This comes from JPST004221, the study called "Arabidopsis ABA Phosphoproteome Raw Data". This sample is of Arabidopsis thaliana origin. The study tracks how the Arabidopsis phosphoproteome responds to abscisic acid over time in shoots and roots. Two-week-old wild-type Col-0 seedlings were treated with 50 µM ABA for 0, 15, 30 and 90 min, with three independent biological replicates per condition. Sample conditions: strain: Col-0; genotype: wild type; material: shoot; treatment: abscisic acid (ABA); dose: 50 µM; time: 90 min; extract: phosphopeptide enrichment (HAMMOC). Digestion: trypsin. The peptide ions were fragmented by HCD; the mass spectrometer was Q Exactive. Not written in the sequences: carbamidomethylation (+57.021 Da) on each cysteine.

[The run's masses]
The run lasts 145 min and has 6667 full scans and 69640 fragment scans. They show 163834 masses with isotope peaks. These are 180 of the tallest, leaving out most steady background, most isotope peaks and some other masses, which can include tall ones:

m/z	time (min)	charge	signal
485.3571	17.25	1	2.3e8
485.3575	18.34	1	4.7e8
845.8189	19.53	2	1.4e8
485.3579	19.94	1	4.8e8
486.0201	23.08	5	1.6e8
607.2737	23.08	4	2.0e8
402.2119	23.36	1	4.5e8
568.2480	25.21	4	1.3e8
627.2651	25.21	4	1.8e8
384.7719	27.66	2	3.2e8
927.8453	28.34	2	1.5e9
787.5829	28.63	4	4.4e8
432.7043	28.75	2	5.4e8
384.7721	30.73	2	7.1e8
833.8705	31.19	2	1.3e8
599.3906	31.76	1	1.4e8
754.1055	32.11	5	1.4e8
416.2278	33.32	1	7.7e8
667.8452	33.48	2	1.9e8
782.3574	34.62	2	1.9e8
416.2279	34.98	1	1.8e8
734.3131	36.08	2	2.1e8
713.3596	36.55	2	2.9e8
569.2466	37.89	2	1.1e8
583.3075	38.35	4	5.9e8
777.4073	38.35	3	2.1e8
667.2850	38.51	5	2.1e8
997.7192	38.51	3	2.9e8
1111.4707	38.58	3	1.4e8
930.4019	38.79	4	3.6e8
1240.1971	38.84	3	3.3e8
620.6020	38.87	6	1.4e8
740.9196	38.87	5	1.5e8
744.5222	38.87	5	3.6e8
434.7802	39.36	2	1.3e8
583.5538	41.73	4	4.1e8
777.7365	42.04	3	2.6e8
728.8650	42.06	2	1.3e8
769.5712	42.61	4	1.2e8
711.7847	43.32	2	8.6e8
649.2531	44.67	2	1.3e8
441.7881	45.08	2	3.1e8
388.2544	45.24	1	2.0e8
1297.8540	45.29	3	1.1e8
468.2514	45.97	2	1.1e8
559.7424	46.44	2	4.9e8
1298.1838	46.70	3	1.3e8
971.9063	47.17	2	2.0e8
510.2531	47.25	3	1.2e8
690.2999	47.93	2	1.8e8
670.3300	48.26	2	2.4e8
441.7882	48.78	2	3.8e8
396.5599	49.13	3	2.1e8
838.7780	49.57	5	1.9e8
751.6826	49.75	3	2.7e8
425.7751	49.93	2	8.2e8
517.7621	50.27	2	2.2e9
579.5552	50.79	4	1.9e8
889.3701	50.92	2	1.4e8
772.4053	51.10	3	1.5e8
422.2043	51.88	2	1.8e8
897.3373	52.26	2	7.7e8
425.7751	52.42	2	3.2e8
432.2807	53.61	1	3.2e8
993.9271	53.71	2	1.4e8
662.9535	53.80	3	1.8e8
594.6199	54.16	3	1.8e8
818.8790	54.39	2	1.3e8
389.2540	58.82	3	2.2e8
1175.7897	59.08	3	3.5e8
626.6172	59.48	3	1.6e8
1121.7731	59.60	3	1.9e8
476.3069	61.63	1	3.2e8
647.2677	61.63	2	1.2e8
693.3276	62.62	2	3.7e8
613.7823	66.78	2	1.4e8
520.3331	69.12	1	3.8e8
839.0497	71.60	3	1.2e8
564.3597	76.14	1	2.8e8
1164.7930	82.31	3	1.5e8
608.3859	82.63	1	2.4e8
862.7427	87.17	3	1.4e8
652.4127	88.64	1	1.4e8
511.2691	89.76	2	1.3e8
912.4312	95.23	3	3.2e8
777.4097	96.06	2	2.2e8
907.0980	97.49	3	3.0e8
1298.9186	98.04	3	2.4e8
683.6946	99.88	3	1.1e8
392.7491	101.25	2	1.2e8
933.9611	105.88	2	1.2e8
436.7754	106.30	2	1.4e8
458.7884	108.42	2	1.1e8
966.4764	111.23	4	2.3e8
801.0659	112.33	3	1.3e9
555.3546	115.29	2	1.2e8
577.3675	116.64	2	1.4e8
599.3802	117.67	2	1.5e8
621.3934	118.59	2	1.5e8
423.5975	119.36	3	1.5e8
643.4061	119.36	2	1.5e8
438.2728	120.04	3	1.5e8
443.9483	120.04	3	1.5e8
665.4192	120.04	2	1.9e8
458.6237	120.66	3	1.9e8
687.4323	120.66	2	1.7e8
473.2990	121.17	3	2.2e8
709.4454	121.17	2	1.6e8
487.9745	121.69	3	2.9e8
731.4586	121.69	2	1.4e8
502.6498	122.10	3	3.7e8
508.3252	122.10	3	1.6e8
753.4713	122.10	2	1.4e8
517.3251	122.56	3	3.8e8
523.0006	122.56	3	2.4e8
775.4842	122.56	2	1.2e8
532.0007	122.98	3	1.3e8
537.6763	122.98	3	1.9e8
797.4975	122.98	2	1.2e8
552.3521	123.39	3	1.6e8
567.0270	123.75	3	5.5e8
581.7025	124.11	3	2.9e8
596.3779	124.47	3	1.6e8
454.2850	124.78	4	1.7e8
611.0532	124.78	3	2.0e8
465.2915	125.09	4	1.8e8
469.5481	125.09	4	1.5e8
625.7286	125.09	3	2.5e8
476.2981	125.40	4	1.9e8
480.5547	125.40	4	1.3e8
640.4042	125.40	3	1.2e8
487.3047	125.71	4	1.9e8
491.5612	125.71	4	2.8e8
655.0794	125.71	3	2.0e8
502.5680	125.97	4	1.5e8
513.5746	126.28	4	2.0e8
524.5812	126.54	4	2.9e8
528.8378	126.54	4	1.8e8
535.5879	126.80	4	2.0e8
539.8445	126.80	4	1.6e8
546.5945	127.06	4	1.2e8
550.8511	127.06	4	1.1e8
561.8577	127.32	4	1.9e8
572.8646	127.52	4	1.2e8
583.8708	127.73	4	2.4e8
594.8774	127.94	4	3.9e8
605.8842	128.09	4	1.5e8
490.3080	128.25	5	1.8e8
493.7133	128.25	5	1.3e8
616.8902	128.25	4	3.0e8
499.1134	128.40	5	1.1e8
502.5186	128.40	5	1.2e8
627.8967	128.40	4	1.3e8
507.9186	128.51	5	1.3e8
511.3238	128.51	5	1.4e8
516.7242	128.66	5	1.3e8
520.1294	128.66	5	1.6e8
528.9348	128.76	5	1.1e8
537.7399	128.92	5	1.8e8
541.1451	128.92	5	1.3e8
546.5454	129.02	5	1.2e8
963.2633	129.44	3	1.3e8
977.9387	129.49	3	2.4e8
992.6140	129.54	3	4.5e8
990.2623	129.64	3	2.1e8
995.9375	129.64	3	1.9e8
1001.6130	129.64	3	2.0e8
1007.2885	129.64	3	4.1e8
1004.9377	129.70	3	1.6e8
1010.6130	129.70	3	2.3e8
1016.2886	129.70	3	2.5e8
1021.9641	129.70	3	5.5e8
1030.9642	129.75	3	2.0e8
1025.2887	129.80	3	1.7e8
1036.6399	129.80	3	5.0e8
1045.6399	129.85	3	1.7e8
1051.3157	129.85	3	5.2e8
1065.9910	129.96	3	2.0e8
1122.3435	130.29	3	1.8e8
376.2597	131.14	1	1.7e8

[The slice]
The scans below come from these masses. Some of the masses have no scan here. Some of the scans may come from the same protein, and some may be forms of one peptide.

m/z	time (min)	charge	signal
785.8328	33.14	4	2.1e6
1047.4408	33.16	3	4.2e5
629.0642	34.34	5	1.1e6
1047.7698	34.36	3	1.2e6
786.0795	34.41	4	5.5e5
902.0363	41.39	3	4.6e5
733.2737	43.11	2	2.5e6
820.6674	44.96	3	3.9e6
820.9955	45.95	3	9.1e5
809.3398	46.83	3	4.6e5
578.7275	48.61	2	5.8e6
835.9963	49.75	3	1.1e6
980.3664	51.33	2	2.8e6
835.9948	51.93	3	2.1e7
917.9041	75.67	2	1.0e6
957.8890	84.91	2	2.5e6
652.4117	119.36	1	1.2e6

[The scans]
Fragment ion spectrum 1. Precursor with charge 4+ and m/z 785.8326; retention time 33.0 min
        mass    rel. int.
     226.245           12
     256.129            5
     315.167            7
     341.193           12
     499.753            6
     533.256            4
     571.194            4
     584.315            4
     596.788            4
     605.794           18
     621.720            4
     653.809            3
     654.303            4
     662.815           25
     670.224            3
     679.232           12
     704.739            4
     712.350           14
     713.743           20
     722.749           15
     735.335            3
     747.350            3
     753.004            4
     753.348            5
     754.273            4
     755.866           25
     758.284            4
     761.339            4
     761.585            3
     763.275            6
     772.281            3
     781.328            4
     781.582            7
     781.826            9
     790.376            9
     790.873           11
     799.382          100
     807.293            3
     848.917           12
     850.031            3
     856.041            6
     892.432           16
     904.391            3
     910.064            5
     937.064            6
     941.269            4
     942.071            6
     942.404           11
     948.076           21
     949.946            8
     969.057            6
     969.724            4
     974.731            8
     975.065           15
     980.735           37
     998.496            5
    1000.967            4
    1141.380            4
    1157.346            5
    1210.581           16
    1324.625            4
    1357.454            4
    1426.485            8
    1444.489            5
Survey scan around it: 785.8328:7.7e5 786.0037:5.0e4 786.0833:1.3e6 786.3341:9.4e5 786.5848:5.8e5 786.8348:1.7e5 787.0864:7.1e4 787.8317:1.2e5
Candidate peptides:
  TVNY(+79.97)DSHDETDSVSSVNPDNGKDKDHGK 85%
  TVNYDS(+79.97)HDETDSVSSVNPDNGKDKDHGK 10%
Source protein: Calcium-binding EF hand family protein (AN1_LOCUS2300, A0A654ECX6)
Assignments under the best match: 315.167 b3+, 341.193 y3+, 499.753 y9++, 533.256 y15+++, 571.194 b9++, 584.315 y5+, 596.788 y11-H2O++, 605.794 y11++, 621.720 b10++, 653.809 y12-H2O++, 654.303 y12-NH3++, 662.815 y12++, 670.224 b11-H2O++, 679.232 b11++, 712.350 y13++, 713.743 b12-H2O++, 722.749 b12++, 747.350 y14-NH3++, 755.866 y14++, 761.339 prec-H3PO4++++, 761.585 prec-H3PO4++++ M+1, 763.275 b13-H2O++, 772.281 b13++, 781.328 prec-H2O++++, 781.582 prec-NH3++++, 781.826 prec-NH3++++ M+1, 790.376 y15-H2O++, 790.873 y15-NH3++, 799.382 y15++, 848.917 y16++, 892.432 y17++, 949.946 y18++, 980.735 y26+++, 998.496 y9+, 1141.380 b9+, 1210.581 y11+, 1324.625 y12+, 1357.454 b11+, 1426.485 b12-H2O+, 1444.489 b12+

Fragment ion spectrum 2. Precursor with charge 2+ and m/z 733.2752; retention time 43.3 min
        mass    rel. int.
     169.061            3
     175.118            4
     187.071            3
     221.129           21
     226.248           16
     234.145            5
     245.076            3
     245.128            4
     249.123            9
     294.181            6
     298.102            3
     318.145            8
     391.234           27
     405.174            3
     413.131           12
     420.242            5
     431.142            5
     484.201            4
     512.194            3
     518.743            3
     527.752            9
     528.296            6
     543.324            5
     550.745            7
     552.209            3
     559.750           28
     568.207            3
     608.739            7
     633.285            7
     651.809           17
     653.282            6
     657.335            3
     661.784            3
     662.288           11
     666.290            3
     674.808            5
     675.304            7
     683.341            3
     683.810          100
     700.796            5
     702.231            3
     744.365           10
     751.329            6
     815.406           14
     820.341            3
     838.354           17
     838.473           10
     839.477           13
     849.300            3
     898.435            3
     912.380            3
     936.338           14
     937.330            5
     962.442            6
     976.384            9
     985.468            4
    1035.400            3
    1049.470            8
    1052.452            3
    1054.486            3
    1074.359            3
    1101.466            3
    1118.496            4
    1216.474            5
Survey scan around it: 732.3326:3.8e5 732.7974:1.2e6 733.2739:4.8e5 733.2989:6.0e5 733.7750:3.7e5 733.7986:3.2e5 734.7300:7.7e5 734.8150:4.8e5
Candidate peptides:
  EGEDVSFS(+79.97)DADSK 90%
  EGEDVSFSDADS(+79.97)K 10%
Source protein: Calcium-binding EF hand family protein (AN1_LOCUS2300, A0A654ECX6)
Assignments under the best match: 169.061 b2-H2O+, 187.071 b2+, 234.145 y2+, 298.102 b3-H2O+, 413.131 b4-H2O+, 431.142 b4+, 512.194 b5-H2O+, 702.231 y6+, 751.329 y7-H3PO4+, 838.354 y8-H3PO4+, 849.300 y7+, 936.338 y8+, 1035.400 y9+, 1052.452 y10-H3PO4+

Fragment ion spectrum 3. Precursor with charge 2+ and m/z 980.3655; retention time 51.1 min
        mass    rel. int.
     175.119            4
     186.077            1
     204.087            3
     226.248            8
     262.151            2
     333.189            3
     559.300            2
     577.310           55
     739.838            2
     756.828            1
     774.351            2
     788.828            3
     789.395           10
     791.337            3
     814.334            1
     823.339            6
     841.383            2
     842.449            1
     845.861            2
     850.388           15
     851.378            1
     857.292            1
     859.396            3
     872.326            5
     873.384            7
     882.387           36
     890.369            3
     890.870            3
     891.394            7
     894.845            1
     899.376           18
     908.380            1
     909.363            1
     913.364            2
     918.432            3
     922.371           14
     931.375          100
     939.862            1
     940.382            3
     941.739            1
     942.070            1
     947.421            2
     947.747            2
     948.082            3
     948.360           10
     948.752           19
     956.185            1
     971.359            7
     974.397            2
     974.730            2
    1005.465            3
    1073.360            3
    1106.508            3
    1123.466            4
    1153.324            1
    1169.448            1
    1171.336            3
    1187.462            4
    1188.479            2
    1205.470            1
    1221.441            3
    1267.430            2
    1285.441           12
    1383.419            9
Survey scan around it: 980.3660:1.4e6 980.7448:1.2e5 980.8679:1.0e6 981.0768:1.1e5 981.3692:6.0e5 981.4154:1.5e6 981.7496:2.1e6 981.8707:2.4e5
Candidate peptides:
  TDS(+79.97)M(+15.99)RS(+79.97)TSEPDPFASR 90%
  TDS(+79.97)M(+15.99)RST(+79.97)SEPDPFASR 5%
Source protein: Calcium-binding EF hand family protein (AN1_LOCUS2300, A0A654ECX6)
Assignments under the best match: 175.119 y1+, 262.151 y2+, 333.189 y3+, 559.300 y5-H2O+, 577.310 y5+, 739.838 y13-H3PO4++, 756.828 y13-CH4SO++, 788.828 y13++, 789.395 y7+, 823.339 y14-H3PO4++, 857.292 b7-H3PO4+, 872.326 y14++, 918.432 y8+, 931.375 prec-H3PO4++, 948.360 prec-CH4SO++, 971.359 prec-H2O++, 1005.465 y9+, 1073.360 b9-H3PO4+, 1106.508 y10+, 1153.324 b9-H2O+, 1171.336 b9+, 1285.441 b11-H3PO4+, 1383.419 b11+

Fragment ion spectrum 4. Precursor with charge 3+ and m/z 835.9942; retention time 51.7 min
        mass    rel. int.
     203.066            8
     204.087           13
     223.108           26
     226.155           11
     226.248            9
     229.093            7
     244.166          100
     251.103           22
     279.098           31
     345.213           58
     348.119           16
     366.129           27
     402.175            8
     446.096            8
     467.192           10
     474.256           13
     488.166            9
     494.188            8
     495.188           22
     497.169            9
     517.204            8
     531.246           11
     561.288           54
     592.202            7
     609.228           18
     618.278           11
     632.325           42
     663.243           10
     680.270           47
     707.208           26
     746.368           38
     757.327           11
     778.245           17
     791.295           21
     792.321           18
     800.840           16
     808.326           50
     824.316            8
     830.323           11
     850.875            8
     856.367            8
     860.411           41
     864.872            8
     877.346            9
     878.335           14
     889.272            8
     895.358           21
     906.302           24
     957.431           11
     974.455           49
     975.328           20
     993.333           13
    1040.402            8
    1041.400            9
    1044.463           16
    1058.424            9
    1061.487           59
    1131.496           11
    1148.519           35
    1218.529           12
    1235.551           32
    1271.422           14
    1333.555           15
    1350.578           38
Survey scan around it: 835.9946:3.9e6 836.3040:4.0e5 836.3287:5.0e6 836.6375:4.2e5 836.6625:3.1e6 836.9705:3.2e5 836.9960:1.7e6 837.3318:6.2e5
Candidate peptides:
  YDS(+79.97)FNAQSYDSSSNNNASETPK 99%
Source protein: Calcium-binding EF hand family protein (AN1_LOCUS2300, A0A654ECX6)
Assignments: 203.066 internal-DS, 226.155 y2-H2O+, 229.093 internal-NN, 244.166 y2+, 251.103 a2+, 279.098 b2+, 345.213 y3+, 348.119 b3-H3PO4+, 366.129 internal-SYD, 446.096 b3+, 474.256 y4+, 494.188 internal-QSYD, 495.188 b4-H3PO4+, 531.246 y10++, 561.288 y5+, 609.228 b5-H3PO4+, 618.278 y12++, 632.325 y6+, 680.270 b6-H3PO4+, 707.208 b5+, 746.368 y7+, 757.327 y14++, 778.245 b6+, 792.321 y15-NH3++, 800.840 y15++, 808.326 b7-H3PO4+, 830.323 prec-NH3+++, 860.411 y8+, 864.872 y16++, 889.272 b7-NH3+, 895.358 b8-H3PO4+, 906.302 b7+, 957.431 y9-NH3+, 974.455 y9+, 975.328 b8-H2O+, 993.333 b8+, 1044.463 y10-NH3+, 1058.424 b9-H3PO4+, 1061.487 y10+, 1131.496 y11-NH3+, 1148.519 y11+, 1218.529 y12-NH3+, 1235.551 y12+, 1271.422 b10+, 1333.555 y13-NH3+, 1350.578 y13+

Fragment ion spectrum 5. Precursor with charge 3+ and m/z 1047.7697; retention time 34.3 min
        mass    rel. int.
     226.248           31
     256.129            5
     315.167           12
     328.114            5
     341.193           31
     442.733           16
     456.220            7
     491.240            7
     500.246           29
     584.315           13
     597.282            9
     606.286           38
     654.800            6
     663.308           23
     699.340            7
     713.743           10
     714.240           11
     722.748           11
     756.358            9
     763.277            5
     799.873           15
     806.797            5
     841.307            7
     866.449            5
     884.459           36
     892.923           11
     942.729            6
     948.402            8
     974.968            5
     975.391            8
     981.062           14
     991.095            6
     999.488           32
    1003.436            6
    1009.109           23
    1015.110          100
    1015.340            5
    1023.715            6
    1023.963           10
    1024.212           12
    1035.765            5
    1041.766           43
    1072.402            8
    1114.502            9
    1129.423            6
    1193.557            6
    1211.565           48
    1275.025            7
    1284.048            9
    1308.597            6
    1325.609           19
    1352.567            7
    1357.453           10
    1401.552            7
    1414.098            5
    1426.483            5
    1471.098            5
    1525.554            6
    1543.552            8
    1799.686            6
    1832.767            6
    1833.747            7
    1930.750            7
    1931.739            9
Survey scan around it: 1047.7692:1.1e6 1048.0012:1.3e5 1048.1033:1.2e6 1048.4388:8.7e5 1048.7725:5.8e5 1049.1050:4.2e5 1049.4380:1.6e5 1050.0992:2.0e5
Relative to scan 1, this peptide measures about 0.99 Da heavier. The peaks in common include that scan's b3+, b11+, b12++, y3+ and y5+. Shifted by that mass, divided by the ion's charge: scan 1's y9+ to 999.488, y9++ to 500.246, y11+ to 1211.565, y11++ to 606.286, y12+ to 1325.609.
Candidate peptides:
  TVNYDS(+79.97)HDETDSVSSVNPDN(+0.98)GKDKDHGK 90%
Source protein: Calcium-binding EF hand family protein (AN1_LOCUS2300, A0A654ECX6)
Assignments: 315.167 b3+, 328.114 internal-PDN(+0.98), 341.193 y3+, 442.733 y8++, 456.220 y4+, 491.240 y9-H2O++, 500.246 y9++, 584.315 y5+, 597.282 y11-H2O++, 606.286 y11++, 654.800 y12-NH3++, 663.308 y12++, 699.340 y6+, 713.743 b12-H2O++, 714.240 b12-NH3++, 722.748 b12++, 756.358 y14++, 763.277 b13-H2O++, 799.873 y15++, 806.797 b14-H2O++, 866.449 y8-H2O+, 884.459 y8+, 892.923 y17++, 981.062 y26+++, 999.488 y9+, 1015.110 prec-H3PO4+++, 1041.766 prec-H2O+++, 1114.502 y10+, 1129.423 b20++, 1193.557 y11-H2O+, 1211.565 y11+, 1275.025 y23++, 1325.609 y12+, 1357.453 b11+, 1426.483 b12-H2O+, 1471.098 y26++, 1525.554 b13-H2O+, 1543.552 b13+, 1832.767 b17-H3PO4+, 1930.750 b17+, 1931.739 b17+ M+1

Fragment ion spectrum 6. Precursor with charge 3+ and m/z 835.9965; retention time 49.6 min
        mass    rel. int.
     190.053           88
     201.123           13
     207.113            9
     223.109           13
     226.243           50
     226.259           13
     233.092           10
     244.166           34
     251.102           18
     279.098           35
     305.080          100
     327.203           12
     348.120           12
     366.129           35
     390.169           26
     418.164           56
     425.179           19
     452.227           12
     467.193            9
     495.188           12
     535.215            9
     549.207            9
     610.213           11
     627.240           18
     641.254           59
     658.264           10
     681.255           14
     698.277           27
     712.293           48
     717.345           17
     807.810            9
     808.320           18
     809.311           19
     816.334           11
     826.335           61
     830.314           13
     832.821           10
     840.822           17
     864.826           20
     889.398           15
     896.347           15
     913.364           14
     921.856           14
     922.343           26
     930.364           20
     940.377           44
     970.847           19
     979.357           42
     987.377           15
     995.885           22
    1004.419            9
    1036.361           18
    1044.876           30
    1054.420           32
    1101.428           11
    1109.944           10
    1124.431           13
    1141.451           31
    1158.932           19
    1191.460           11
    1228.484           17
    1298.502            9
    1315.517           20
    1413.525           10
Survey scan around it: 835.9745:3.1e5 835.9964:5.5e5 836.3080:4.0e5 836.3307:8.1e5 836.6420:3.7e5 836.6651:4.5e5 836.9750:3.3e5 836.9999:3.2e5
Candidate peptides:
  YDSFNAQSYDSSSNNNASET(+79.97)PK 99%
Source protein: Calcium-binding EF hand family protein (AN1_LOCUS2300, A0A654ECX6)
Assignments: 244.166 y2+, 251.102 a2+, 279.098 b2+, 327.203 y3-H3PO4+, 348.120 b3-H2O+, 366.129 b3+, 425.179 y3+, 495.188 b4-H2O+, 610.213 b5-NH3+, 627.240 b5+, 641.254 y5+, 658.264 y12++, 681.255 b6-NH3+, 698.277 b6+, 712.293 y6+, 808.320 b7-H2O+, 809.311 b7-NH3+, 826.335 b7+, 830.314 prec-NH3+++, 840.822 y15++, 896.347 b8-NH3+, 913.364 b8+, 940.377 y8+, 1054.420 y9+, 1124.431 y10-NH3+, 1141.451 y10+, 1191.460 b10+, 1228.484 y11+, 1315.517 y12+, 1413.525 y13-NH3+

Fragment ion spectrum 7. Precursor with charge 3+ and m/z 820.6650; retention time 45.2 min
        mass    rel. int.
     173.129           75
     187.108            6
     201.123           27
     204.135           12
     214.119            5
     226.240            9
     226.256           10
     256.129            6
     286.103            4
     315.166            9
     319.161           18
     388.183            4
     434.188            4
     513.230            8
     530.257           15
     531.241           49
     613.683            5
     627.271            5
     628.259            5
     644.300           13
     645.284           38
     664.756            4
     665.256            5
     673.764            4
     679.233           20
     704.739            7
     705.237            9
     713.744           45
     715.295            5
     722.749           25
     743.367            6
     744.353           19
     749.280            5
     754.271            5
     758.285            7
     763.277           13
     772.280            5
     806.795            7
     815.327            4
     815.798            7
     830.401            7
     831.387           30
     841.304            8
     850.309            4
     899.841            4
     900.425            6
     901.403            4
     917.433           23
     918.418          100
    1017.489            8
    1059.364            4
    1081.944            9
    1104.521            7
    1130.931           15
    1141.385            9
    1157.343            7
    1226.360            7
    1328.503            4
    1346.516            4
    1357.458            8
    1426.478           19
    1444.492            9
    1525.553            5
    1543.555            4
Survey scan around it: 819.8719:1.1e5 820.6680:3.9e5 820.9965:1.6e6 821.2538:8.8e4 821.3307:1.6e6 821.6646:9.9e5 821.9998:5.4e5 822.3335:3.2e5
Compared with scan 1, the neutral mass is about 680.33 Da lighter. The peaks in common include that scan's b3+, b9+, b11+, b11++, b12+, b12++ and b13++. Moved by the same mass: that scan's y11+ to 530.257 (y5+ here), y12+ to 644.300 (y6+ here).
Candidate peptides:
  TVNY(+79.97)DSHDETDSVSSVNPDNGK 75%
  TVNYDS(+79.97)HDETDSVSSVNPDNGK 20%
Source protein: Calcium-binding EF hand family protein (AN1_LOCUS2300, A0A654ECX6)
Assignments under the best match: 173.129 a2+, 187.108 y2-NH3+, 201.123 b2+, 204.135 y2+, 214.119 internal-VN, 315.166 b3+, 388.183 internal-SSVN, 513.230 y5-NH3+, 530.257 y5+, 627.271 y6-NH3+, 644.300 y6+, 679.233 b11++, 713.744 b12-H2O++, 722.749 b12++, 743.367 y7+, 763.277 b13-H2O++, 772.280 b13++, 806.795 b14-H2O++, 815.798 b14++, 830.401 y8+, 850.309 b15-H2O++, 899.841 b16-H2O++, 917.433 y9+, 1141.385 b9+, 1357.458 b11+, 1426.478 b12-H2O+, 1444.492 b12+, 1525.553 b13-H2O+, 1543.555 b13+

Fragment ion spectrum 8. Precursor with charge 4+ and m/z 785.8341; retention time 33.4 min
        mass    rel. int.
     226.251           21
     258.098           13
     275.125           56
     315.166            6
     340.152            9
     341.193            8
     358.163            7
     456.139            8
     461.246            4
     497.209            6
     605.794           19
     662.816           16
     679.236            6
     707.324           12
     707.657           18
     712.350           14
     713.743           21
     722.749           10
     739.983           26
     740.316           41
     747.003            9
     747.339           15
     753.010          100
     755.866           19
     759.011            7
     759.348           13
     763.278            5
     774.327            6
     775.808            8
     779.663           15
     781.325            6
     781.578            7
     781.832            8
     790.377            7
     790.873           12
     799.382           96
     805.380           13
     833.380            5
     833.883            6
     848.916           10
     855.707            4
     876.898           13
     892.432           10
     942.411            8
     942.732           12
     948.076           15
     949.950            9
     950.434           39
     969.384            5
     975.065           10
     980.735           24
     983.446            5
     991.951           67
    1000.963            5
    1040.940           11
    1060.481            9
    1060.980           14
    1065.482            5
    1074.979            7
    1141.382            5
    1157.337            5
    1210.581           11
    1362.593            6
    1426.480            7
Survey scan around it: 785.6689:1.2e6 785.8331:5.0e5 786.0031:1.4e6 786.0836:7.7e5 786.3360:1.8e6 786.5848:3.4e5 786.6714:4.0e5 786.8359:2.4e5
Same precursor as scan 1 and at about the same time. Shared peaks include scan 1's y12++, y13++, y14++, y15++, y16++, y17++, y18++ and y26+++.
Candidate peptides:
  TVNY(+79.97)DSHDETDSVSSVNPDNGKDKDHGK 70%
  TVNYDS(+79.97)HDETDSVSSVNPDNGKDKDHGK 20%
Source protein: Calcium-binding EF hand family protein (AN1_LOCUS2300, A0A654ECX6)
Assignments under the best match: 315.166 b3+, 341.193 y3+, 605.794 y11++, 662.816 y12++, 679.236 b11++, 712.350 y13++, 713.743 b12-H2O++, 722.749 b12++, 755.866 y14++, 763.278 b13-H2O++, 781.325 prec-H2O++++, 781.578 prec-NH3++++, 781.832 prec-NH3++++ M+1, 790.377 y15-H2O++, 790.873 y15-NH3++, 799.382 y15++, 848.916 y16++, 892.432 y17++, 949.950 y18++, 980.735 y26+++, 991.951 y19-NH3++, 1141.382 b9+, 1210.581 y11+, 1426.480 b12-H2O+

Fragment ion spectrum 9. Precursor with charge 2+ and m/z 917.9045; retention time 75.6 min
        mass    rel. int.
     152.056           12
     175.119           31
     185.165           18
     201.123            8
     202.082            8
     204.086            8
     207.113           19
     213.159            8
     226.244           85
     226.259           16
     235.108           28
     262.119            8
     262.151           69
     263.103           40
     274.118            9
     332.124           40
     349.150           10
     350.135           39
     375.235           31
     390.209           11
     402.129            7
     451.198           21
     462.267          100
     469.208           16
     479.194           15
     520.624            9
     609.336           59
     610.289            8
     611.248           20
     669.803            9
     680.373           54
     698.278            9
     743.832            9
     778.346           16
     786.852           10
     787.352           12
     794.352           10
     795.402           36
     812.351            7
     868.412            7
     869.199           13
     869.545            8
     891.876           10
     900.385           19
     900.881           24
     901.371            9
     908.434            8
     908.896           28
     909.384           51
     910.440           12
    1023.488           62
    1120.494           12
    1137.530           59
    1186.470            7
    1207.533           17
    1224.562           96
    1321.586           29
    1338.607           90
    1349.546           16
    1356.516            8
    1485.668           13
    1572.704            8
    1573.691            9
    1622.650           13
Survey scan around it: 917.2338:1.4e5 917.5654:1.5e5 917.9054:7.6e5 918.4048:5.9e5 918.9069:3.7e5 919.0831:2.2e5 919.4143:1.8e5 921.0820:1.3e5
Candidate peptides:
  FDSFNSNNNDAFSLSR 99%
Source protein: Calcium-binding EF hand family protein (AN1_LOCUS2300, A0A654ECX6)
Assignments: 175.119 y1+, 201.123 internal-SL, 202.082 internal-NS, 235.108 a2+, 262.119 internal-FN, 262.151 y2+, 263.103 b2+, 332.124 b3-H2O+, 349.150 internal-SFN, 350.135 b3+, 375.235 y3+, 462.267 y4+, 479.194 b4-H2O+, 609.336 y5+, 611.248 b5+, 669.803 y12++, 680.373 y6+, 698.278 b6+, 778.346 y14-NH3++, 786.852 y14++, 787.352 y14++ M+1, 795.402 y7+, 908.896 prec-H2O++, 909.384 prec-NH3++, 1023.488 y9+, 1120.494 y10-NH3+, 1137.530 y10+, 1207.533 y11-NH3+, 1224.562 y11+, 1321.586 y12-NH3+, 1338.607 y12+, 1356.516 b12-NH3+, 1485.668 y13+, 1572.704 y14+

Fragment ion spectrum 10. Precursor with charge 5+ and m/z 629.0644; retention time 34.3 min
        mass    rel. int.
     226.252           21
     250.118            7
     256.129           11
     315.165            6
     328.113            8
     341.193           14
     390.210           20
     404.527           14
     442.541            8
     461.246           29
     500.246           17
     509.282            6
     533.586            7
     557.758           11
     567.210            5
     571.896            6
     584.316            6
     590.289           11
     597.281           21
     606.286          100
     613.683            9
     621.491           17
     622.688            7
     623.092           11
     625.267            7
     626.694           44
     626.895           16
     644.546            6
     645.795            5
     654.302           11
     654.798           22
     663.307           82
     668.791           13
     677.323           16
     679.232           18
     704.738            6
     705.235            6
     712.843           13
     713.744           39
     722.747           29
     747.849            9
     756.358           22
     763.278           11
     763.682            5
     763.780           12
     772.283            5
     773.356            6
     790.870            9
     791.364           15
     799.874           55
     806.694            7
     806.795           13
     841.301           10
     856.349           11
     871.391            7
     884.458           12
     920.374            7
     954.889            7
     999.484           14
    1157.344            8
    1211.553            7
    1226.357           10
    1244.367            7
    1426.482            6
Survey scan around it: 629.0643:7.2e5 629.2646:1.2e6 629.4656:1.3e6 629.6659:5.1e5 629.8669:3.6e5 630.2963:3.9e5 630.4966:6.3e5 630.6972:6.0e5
The same neutral mass as scan 5, in a different charge state and at about the same time. A modification may sit on another residue here, which would move the fragments between the two sites. Recurring here: scan 5's y5+, y8+, y9+, y9++, y11++, y12++, y14++ and y15++.
Candidate peptides:
  TVNY(+79.97)DSHDETDSVSSVNPDN(+0.98)GKDKDHGK 85%
Source protein: Calcium-binding EF hand family protein (AN1_LOCUS2300, A0A654ECX6)
Assignments: 315.165 b3+, 328.113 internal-PDN(+0.98), 341.193 y3+, 404.527 y11+++, 442.541 y12+++, 500.246 y9++, 533.586 y15+++, 557.758 y10++, 584.316 y5+, 597.281 y11-H2O++, 606.286 y11++, 654.302 y12-H2O++, 654.798 y12-NH3++, 663.307 y12++, 679.232 b11++, 712.843 y13++, 713.744 b12-H2O++, 722.747 b12++, 747.849 y14-NH3++, 756.358 y14++, 763.278 b13-H2O++, 763.780 b13-H2O++ M+1, 772.283 b13++, 790.870 y15-H2O++, 791.364 y15-NH3++, 799.874 y15++, 806.795 b14-H2O++, 884.458 y8+, 999.484 y9+, 1426.482 b12-H2O+

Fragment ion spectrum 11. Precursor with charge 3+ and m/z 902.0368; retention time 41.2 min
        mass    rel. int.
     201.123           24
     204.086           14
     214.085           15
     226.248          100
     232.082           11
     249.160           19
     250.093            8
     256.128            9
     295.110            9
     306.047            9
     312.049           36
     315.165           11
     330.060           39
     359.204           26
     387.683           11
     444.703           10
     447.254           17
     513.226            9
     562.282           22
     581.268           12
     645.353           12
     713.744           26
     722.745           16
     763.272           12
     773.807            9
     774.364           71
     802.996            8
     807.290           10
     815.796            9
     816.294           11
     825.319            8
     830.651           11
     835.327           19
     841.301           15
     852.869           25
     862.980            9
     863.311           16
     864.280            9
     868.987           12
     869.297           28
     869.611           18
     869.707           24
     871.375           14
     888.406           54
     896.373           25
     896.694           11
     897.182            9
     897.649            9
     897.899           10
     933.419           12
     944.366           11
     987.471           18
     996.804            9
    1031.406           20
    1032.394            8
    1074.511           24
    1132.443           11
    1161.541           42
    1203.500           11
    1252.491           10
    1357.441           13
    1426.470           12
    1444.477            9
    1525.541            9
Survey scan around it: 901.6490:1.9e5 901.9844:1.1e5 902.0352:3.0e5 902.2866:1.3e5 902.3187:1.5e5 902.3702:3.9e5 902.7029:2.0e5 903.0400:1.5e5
Relative to scan 10, this peptide measures about 437.20 Da lighter. Shared peaks include that scan's b3+ and b12++. Moved by the same mass, divided by the ion's charge: that scan's y8+ to 447.254 (y4+ here), y9+ to 562.282 (y5+ here), y11++ to 387.683 (y7++ here), y12++ to 444.703 (y8++ here), y15++ to 581.268 (y11++ here).
Candidate peptides:
  TVNY(+79.97)DSHDETDSVSSVNPDN(+0.98)GKDK 60%
Source protein: Calcium-binding EF hand family protein (AN1_LOCUS2300, A0A654ECX6), if the peptide is right
Assignments: 201.123 b2+, 315.165 b3+, 387.683 y7++, 444.703 y8++, 447.254 y4+, 513.226 internal-PDN(+0.98)GK, 562.282 y5+, 581.268 y11++, 713.744 b12-H2O++, 722.745 b12++, 763.272 b13-H2O++, 774.364 y7+, 807.290 b14-NH3++, 815.796 b14++, 816.294 b14++ M+1, 835.327 y22+++, 871.375 y8-NH3+, 888.406 y8+, 896.373 prec-NH3+++, 987.471 y9+, 1074.511 y10+, 1161.541 y11+, 1252.491 y22++, 1357.441 b11+, 1426.470 b12-H2O+, 1444.477 b12+, 1525.541 b13-H2O+

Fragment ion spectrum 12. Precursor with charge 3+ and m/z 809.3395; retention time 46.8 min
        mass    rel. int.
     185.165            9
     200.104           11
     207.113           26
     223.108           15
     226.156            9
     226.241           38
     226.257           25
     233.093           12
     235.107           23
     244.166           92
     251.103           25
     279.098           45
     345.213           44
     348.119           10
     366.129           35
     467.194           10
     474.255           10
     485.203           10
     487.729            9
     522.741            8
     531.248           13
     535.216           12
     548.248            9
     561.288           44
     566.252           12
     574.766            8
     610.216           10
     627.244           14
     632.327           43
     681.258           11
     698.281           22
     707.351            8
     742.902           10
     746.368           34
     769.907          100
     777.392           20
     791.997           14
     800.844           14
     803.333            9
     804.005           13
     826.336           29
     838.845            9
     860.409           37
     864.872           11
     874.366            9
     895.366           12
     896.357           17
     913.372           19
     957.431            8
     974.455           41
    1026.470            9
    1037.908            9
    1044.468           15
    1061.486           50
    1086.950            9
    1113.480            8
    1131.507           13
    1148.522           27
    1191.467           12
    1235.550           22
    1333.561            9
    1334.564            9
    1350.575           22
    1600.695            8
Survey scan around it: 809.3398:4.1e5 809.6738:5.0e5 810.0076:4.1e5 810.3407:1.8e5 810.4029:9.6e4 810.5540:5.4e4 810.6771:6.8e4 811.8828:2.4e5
Compared with scan 4, the neutral mass is about 79.96 Da lighter. The peaks in common include scan 4's y9+, y10+, y10++, y11+, y12+, y13+, y15++ and y16++. Moved by the same mass: scan 4's b3+ to 366.129, b5+ to 627.244, b6+ to 698.281, b7+ to 826.336, b8+ to 913.372.
Candidate peptides:
  YDSFNAQSYDSSSNNNASETPK 99%
Source protein: Calcium-binding EF hand family protein (AN1_LOCUS2300, A0A654ECX6)
Assignments: 200.104 internal-AQ, 207.113 internal-SF-CO, 226.156 y2-H2O+, 235.107 internal-SF, 244.166 y2+, 251.103 a2+, 279.098 b2+, 345.213 y3+, 348.119 b3-H2O+, 366.129 b3+, 474.255 y4+, 487.729 y9++, 522.741 y10-NH3++, 531.248 y10++, 561.288 y5+, 566.252 y11-NH3++, 574.766 y11++, 610.216 b5-NH3+, 627.244 b5+, 632.327 y6+, 681.258 b6-NH3+, 698.281 b6+, 746.368 y7+, 800.844 y15++, 803.333 prec-H2O+++, 826.336 b7+, 860.409 y8+, 864.872 y16++, 895.366 b8-H2O+, 913.372 b8+, 957.431 y9-NH3+, 974.455 y9+, 1044.468 y10-NH3+, 1061.486 y10+, 1131.507 y11-NH3+, 1148.522 y11+, 1191.467 b10+, 1235.550 y12+, 1333.561 y13-NH3+, 1334.564 y13-NH3+ M+1, 1350.575 y13+, 1600.695 y15+

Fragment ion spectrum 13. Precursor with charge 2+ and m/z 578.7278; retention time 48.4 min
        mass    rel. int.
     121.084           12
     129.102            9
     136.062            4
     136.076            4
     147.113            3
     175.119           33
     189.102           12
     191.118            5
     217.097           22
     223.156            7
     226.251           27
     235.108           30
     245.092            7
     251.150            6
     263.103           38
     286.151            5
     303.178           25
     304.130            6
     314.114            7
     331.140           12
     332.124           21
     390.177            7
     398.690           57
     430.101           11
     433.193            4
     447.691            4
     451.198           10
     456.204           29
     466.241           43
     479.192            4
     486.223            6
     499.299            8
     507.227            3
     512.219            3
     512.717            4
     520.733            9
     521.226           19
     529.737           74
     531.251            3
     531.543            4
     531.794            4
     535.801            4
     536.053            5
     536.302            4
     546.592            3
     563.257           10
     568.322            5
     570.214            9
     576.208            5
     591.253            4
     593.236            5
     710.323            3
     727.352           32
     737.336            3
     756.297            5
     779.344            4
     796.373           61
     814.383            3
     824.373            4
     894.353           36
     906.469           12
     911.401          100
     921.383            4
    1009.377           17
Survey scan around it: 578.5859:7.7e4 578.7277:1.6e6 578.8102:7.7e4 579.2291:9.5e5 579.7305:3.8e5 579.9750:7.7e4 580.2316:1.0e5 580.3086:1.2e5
Candidate peptides:
  FDS(+79.97)FNYQR 99%
Source protein: Calcium-binding EF hand family protein (AN1_LOCUS2300, A0A654ECX6)
Assignments: 136.076 imm. Y, 175.119 y1+, 235.108 a2+, 245.092 b2-H2O+, 263.103 b2+, 286.151 y2-NH3+, 303.178 y2+, 332.124 b3-H3PO4+, 398.690 y6-H3PO4++, 430.101 b3+, 456.204 y7-H3PO4++, 466.241 y3+, 479.192 b4-H3PO4+, 529.737 prec-H3PO4++, 563.257 y4-NH3+, 570.214 prec-NH3++, 593.236 b5-H3PO4+, 710.323 y5-NH3+, 727.352 y5+, 756.297 b6-H3PO4+, 796.373 y6-H3PO4+, 894.353 y6+, 911.401 y7-H3PO4+, 1009.377 y7+

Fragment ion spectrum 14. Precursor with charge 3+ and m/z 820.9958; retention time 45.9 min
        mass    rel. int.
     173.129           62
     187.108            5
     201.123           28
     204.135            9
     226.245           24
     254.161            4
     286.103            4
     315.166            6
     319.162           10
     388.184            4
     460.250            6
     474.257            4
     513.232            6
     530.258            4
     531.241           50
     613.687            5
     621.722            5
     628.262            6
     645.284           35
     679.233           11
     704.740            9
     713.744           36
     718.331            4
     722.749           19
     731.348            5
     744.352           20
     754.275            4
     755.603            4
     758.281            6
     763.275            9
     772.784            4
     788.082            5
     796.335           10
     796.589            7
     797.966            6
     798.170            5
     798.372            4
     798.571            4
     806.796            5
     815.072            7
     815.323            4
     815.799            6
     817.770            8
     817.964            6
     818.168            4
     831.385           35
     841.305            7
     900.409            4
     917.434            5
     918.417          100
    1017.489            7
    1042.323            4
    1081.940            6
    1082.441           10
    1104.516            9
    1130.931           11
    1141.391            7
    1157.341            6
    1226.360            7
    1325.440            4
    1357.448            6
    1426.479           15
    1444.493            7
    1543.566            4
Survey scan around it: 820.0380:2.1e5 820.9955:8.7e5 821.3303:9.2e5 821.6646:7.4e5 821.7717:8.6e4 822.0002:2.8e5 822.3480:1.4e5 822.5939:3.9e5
Compared with scan 10, this peptide measures about 680.32 Da lighter. Recurring here: that scan's b3+, b11++ and b12++. Moved by the same mass: that scan's y8+ to 204.135 (y2+ here), y9+ to 319.162 (y3+ here).
Candidate peptides:
  TVNY(+79.97)DSHDETDSVSSVNPDN(+0.98)GK 85%
Source protein: Calcium-binding EF hand family protein (AN1_LOCUS2300, A0A654ECX6)
Assignments: 173.129 a2+, 187.108 y2-NH3+, 201.123 b2+, 204.135 y2+, 315.166 b3+, 319.162 y3+, 388.184 internal-SSVN, 513.232 y5-H2O+, 531.241 y5+, 621.722 b10++, 628.262 y6-NH3+, 645.284 y6+, 679.233 b11++, 713.744 b12-H2O++, 722.749 b12++, 744.352 y7+, 763.275 b13-H2O++, 806.796 b14-H2O++, 815.323 prec-NH3+++, 815.799 b14++, 831.385 y8+, 900.409 y9-H2O+, 918.417 y9+, 1017.489 y10+, 1104.516 y11+, 1130.931 y20++, 1141.391 b9+, 1357.448 b11+, 1426.479 b12-H2O+, 1444.493 b12+, 1543.566 b13+

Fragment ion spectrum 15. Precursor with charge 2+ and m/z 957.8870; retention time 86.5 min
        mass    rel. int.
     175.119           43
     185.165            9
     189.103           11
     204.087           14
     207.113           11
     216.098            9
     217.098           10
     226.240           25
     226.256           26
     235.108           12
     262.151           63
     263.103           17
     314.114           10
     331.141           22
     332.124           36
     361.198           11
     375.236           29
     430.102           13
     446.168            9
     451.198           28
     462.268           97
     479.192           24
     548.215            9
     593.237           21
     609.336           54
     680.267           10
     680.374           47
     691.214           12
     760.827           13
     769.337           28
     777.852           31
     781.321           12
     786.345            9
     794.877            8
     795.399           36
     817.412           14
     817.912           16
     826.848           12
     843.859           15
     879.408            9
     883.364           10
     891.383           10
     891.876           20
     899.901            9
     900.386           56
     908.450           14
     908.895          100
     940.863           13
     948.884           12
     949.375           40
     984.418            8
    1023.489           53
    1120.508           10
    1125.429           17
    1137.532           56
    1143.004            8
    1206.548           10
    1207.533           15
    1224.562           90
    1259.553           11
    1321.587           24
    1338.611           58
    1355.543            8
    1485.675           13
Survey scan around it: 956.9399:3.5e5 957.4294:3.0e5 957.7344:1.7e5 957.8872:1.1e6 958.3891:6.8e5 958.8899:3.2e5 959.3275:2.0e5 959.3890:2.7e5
Compared with scan 9, the neutral mass is about 79.96 Da heavier. The peaks in common include that scan's y5+, y6+, y7+, y9+, y10+, y11+, y12+ and y13+. Shifted by that mass, divided by the ion's charge: that scan's b3+ to 430.102, b5+ to 691.214, y14++ to 826.848.
Candidate peptides:
  FDS(+79.97)FNSNNNDAFSLSR 99%
Source protein: Calcium-binding EF hand family protein (AN1_LOCUS2300, A0A654ECX6)
Assignments: 175.119 y1+, 235.108 a2+, 262.151 y2+, 263.103 b2+, 332.124 b3-H3PO4+, 375.236 y3+, 430.102 b3+, 462.268 y4+, 479.192 b4-H3PO4+, 593.237 b5-H3PO4+, 609.336 y5+, 680.267 b6-H3PO4+, 680.374 y6+, 691.214 b5+, 777.852 y14-H3PO4++, 795.399 y7+, 826.848 y14++, 908.895 prec-H3PO4++, 948.884 prec-H2O++, 949.375 prec-NH3++, 1023.489 y9+, 1120.508 y10-NH3+, 1137.532 y10+, 1206.548 y11-H2O+, 1207.533 y11-NH3+, 1224.562 y11+, 1321.587 y12-NH3+, 1338.611 y12+, 1355.543 b12-H3PO4+, 1485.675 y13+

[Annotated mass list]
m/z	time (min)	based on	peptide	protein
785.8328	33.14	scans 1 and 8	TVNY(+79.97)DSHDETDSVSSVNPDNGKDKDHGK (site uncertain)	Calcium-binding EF hand family protein (A0A654ECX6)
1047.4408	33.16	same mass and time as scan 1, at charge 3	TVNY(+79.97)DSHDETDSVSSVNPDNGKDKDHGK (site uncertain)	Calcium-binding EF hand family protein (A0A654ECX6)
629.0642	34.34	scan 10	TVNY(+79.97)DSHDETDSVSSVNPDN(+0.98)GKDKDHGK	Calcium-binding EF hand family protein (A0A654ECX6)
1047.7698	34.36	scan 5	TVNYDS(+79.97)HDETDSVSSVNPDN(+0.98)GKDKDHGK	Calcium-binding EF hand family protein (A0A654ECX6)
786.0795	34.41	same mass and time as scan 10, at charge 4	TVNY(+79.97)DSHDETDSVSSVNPDN(+0.98)GKDKDHGK	Calcium-binding EF hand family protein (A0A654ECX6)
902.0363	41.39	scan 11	TVNY(+79.97)DSHDETDSVSSVNPDN(+0.98)GKDK (uncertain)	Calcium-binding EF hand family protein (A0A654ECX6), if the peptide is right
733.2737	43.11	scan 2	EGEDVSFS(+79.97)DADSK (site uncertain)	Calcium-binding EF hand family protein (A0A654ECX6)
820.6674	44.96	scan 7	TVNY(+79.97)DSHDETDSVSSVNPDNGK (site uncertain)	Calcium-binding EF hand family protein (A0A654ECX6)
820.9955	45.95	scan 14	TVNY(+79.97)DSHDETDSVSSVNPDN(+0.98)GK	Calcium-binding EF hand family protein (A0A654ECX6)
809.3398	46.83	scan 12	YDSFNAQSYDSSSNNNASETPK	Calcium-binding EF hand family protein (A0A654ECX6)
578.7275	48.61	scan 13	FDS(+79.97)FNYQR	Calcium-binding EF hand family protein (A0A654ECX6)
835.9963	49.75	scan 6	YDSFNAQSYDSSSNNNASET(+79.97)PK	Calcium-binding EF hand family protein (A0A654ECX6)
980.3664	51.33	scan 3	TDS(+79.97)M(+15.99)RS(+79.97)TSEPDPFASR (site uncertain)	Calcium-binding EF hand family protein (A0A654ECX6)
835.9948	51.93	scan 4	YDS(+79.97)FNAQSYDSSSNNNASETPK	Calcium-binding EF hand family protein (A0A654ECX6)
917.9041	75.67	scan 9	FDSFNSNNNDAFSLSR	Calcium-binding EF hand family protein (A0A654ECX6)
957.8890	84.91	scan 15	FDS(+79.97)FNSNNNDAFSLSR	Calcium-binding EF hand family protein (A0A654ECX6)
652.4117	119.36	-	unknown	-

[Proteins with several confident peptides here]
- Scans 1, 2, 3, 4, 5, 6, 7, 8, 9, 10, 12, 13, 14 and 15: 7 peptides of Calcium-binding EF hand family protein (AN1_LOCUS2300, A0A654ECX6). These scans cover residues 840-852, 921-948 and 1133-1194 of its 1248 residues. Scan 11 may belong here too.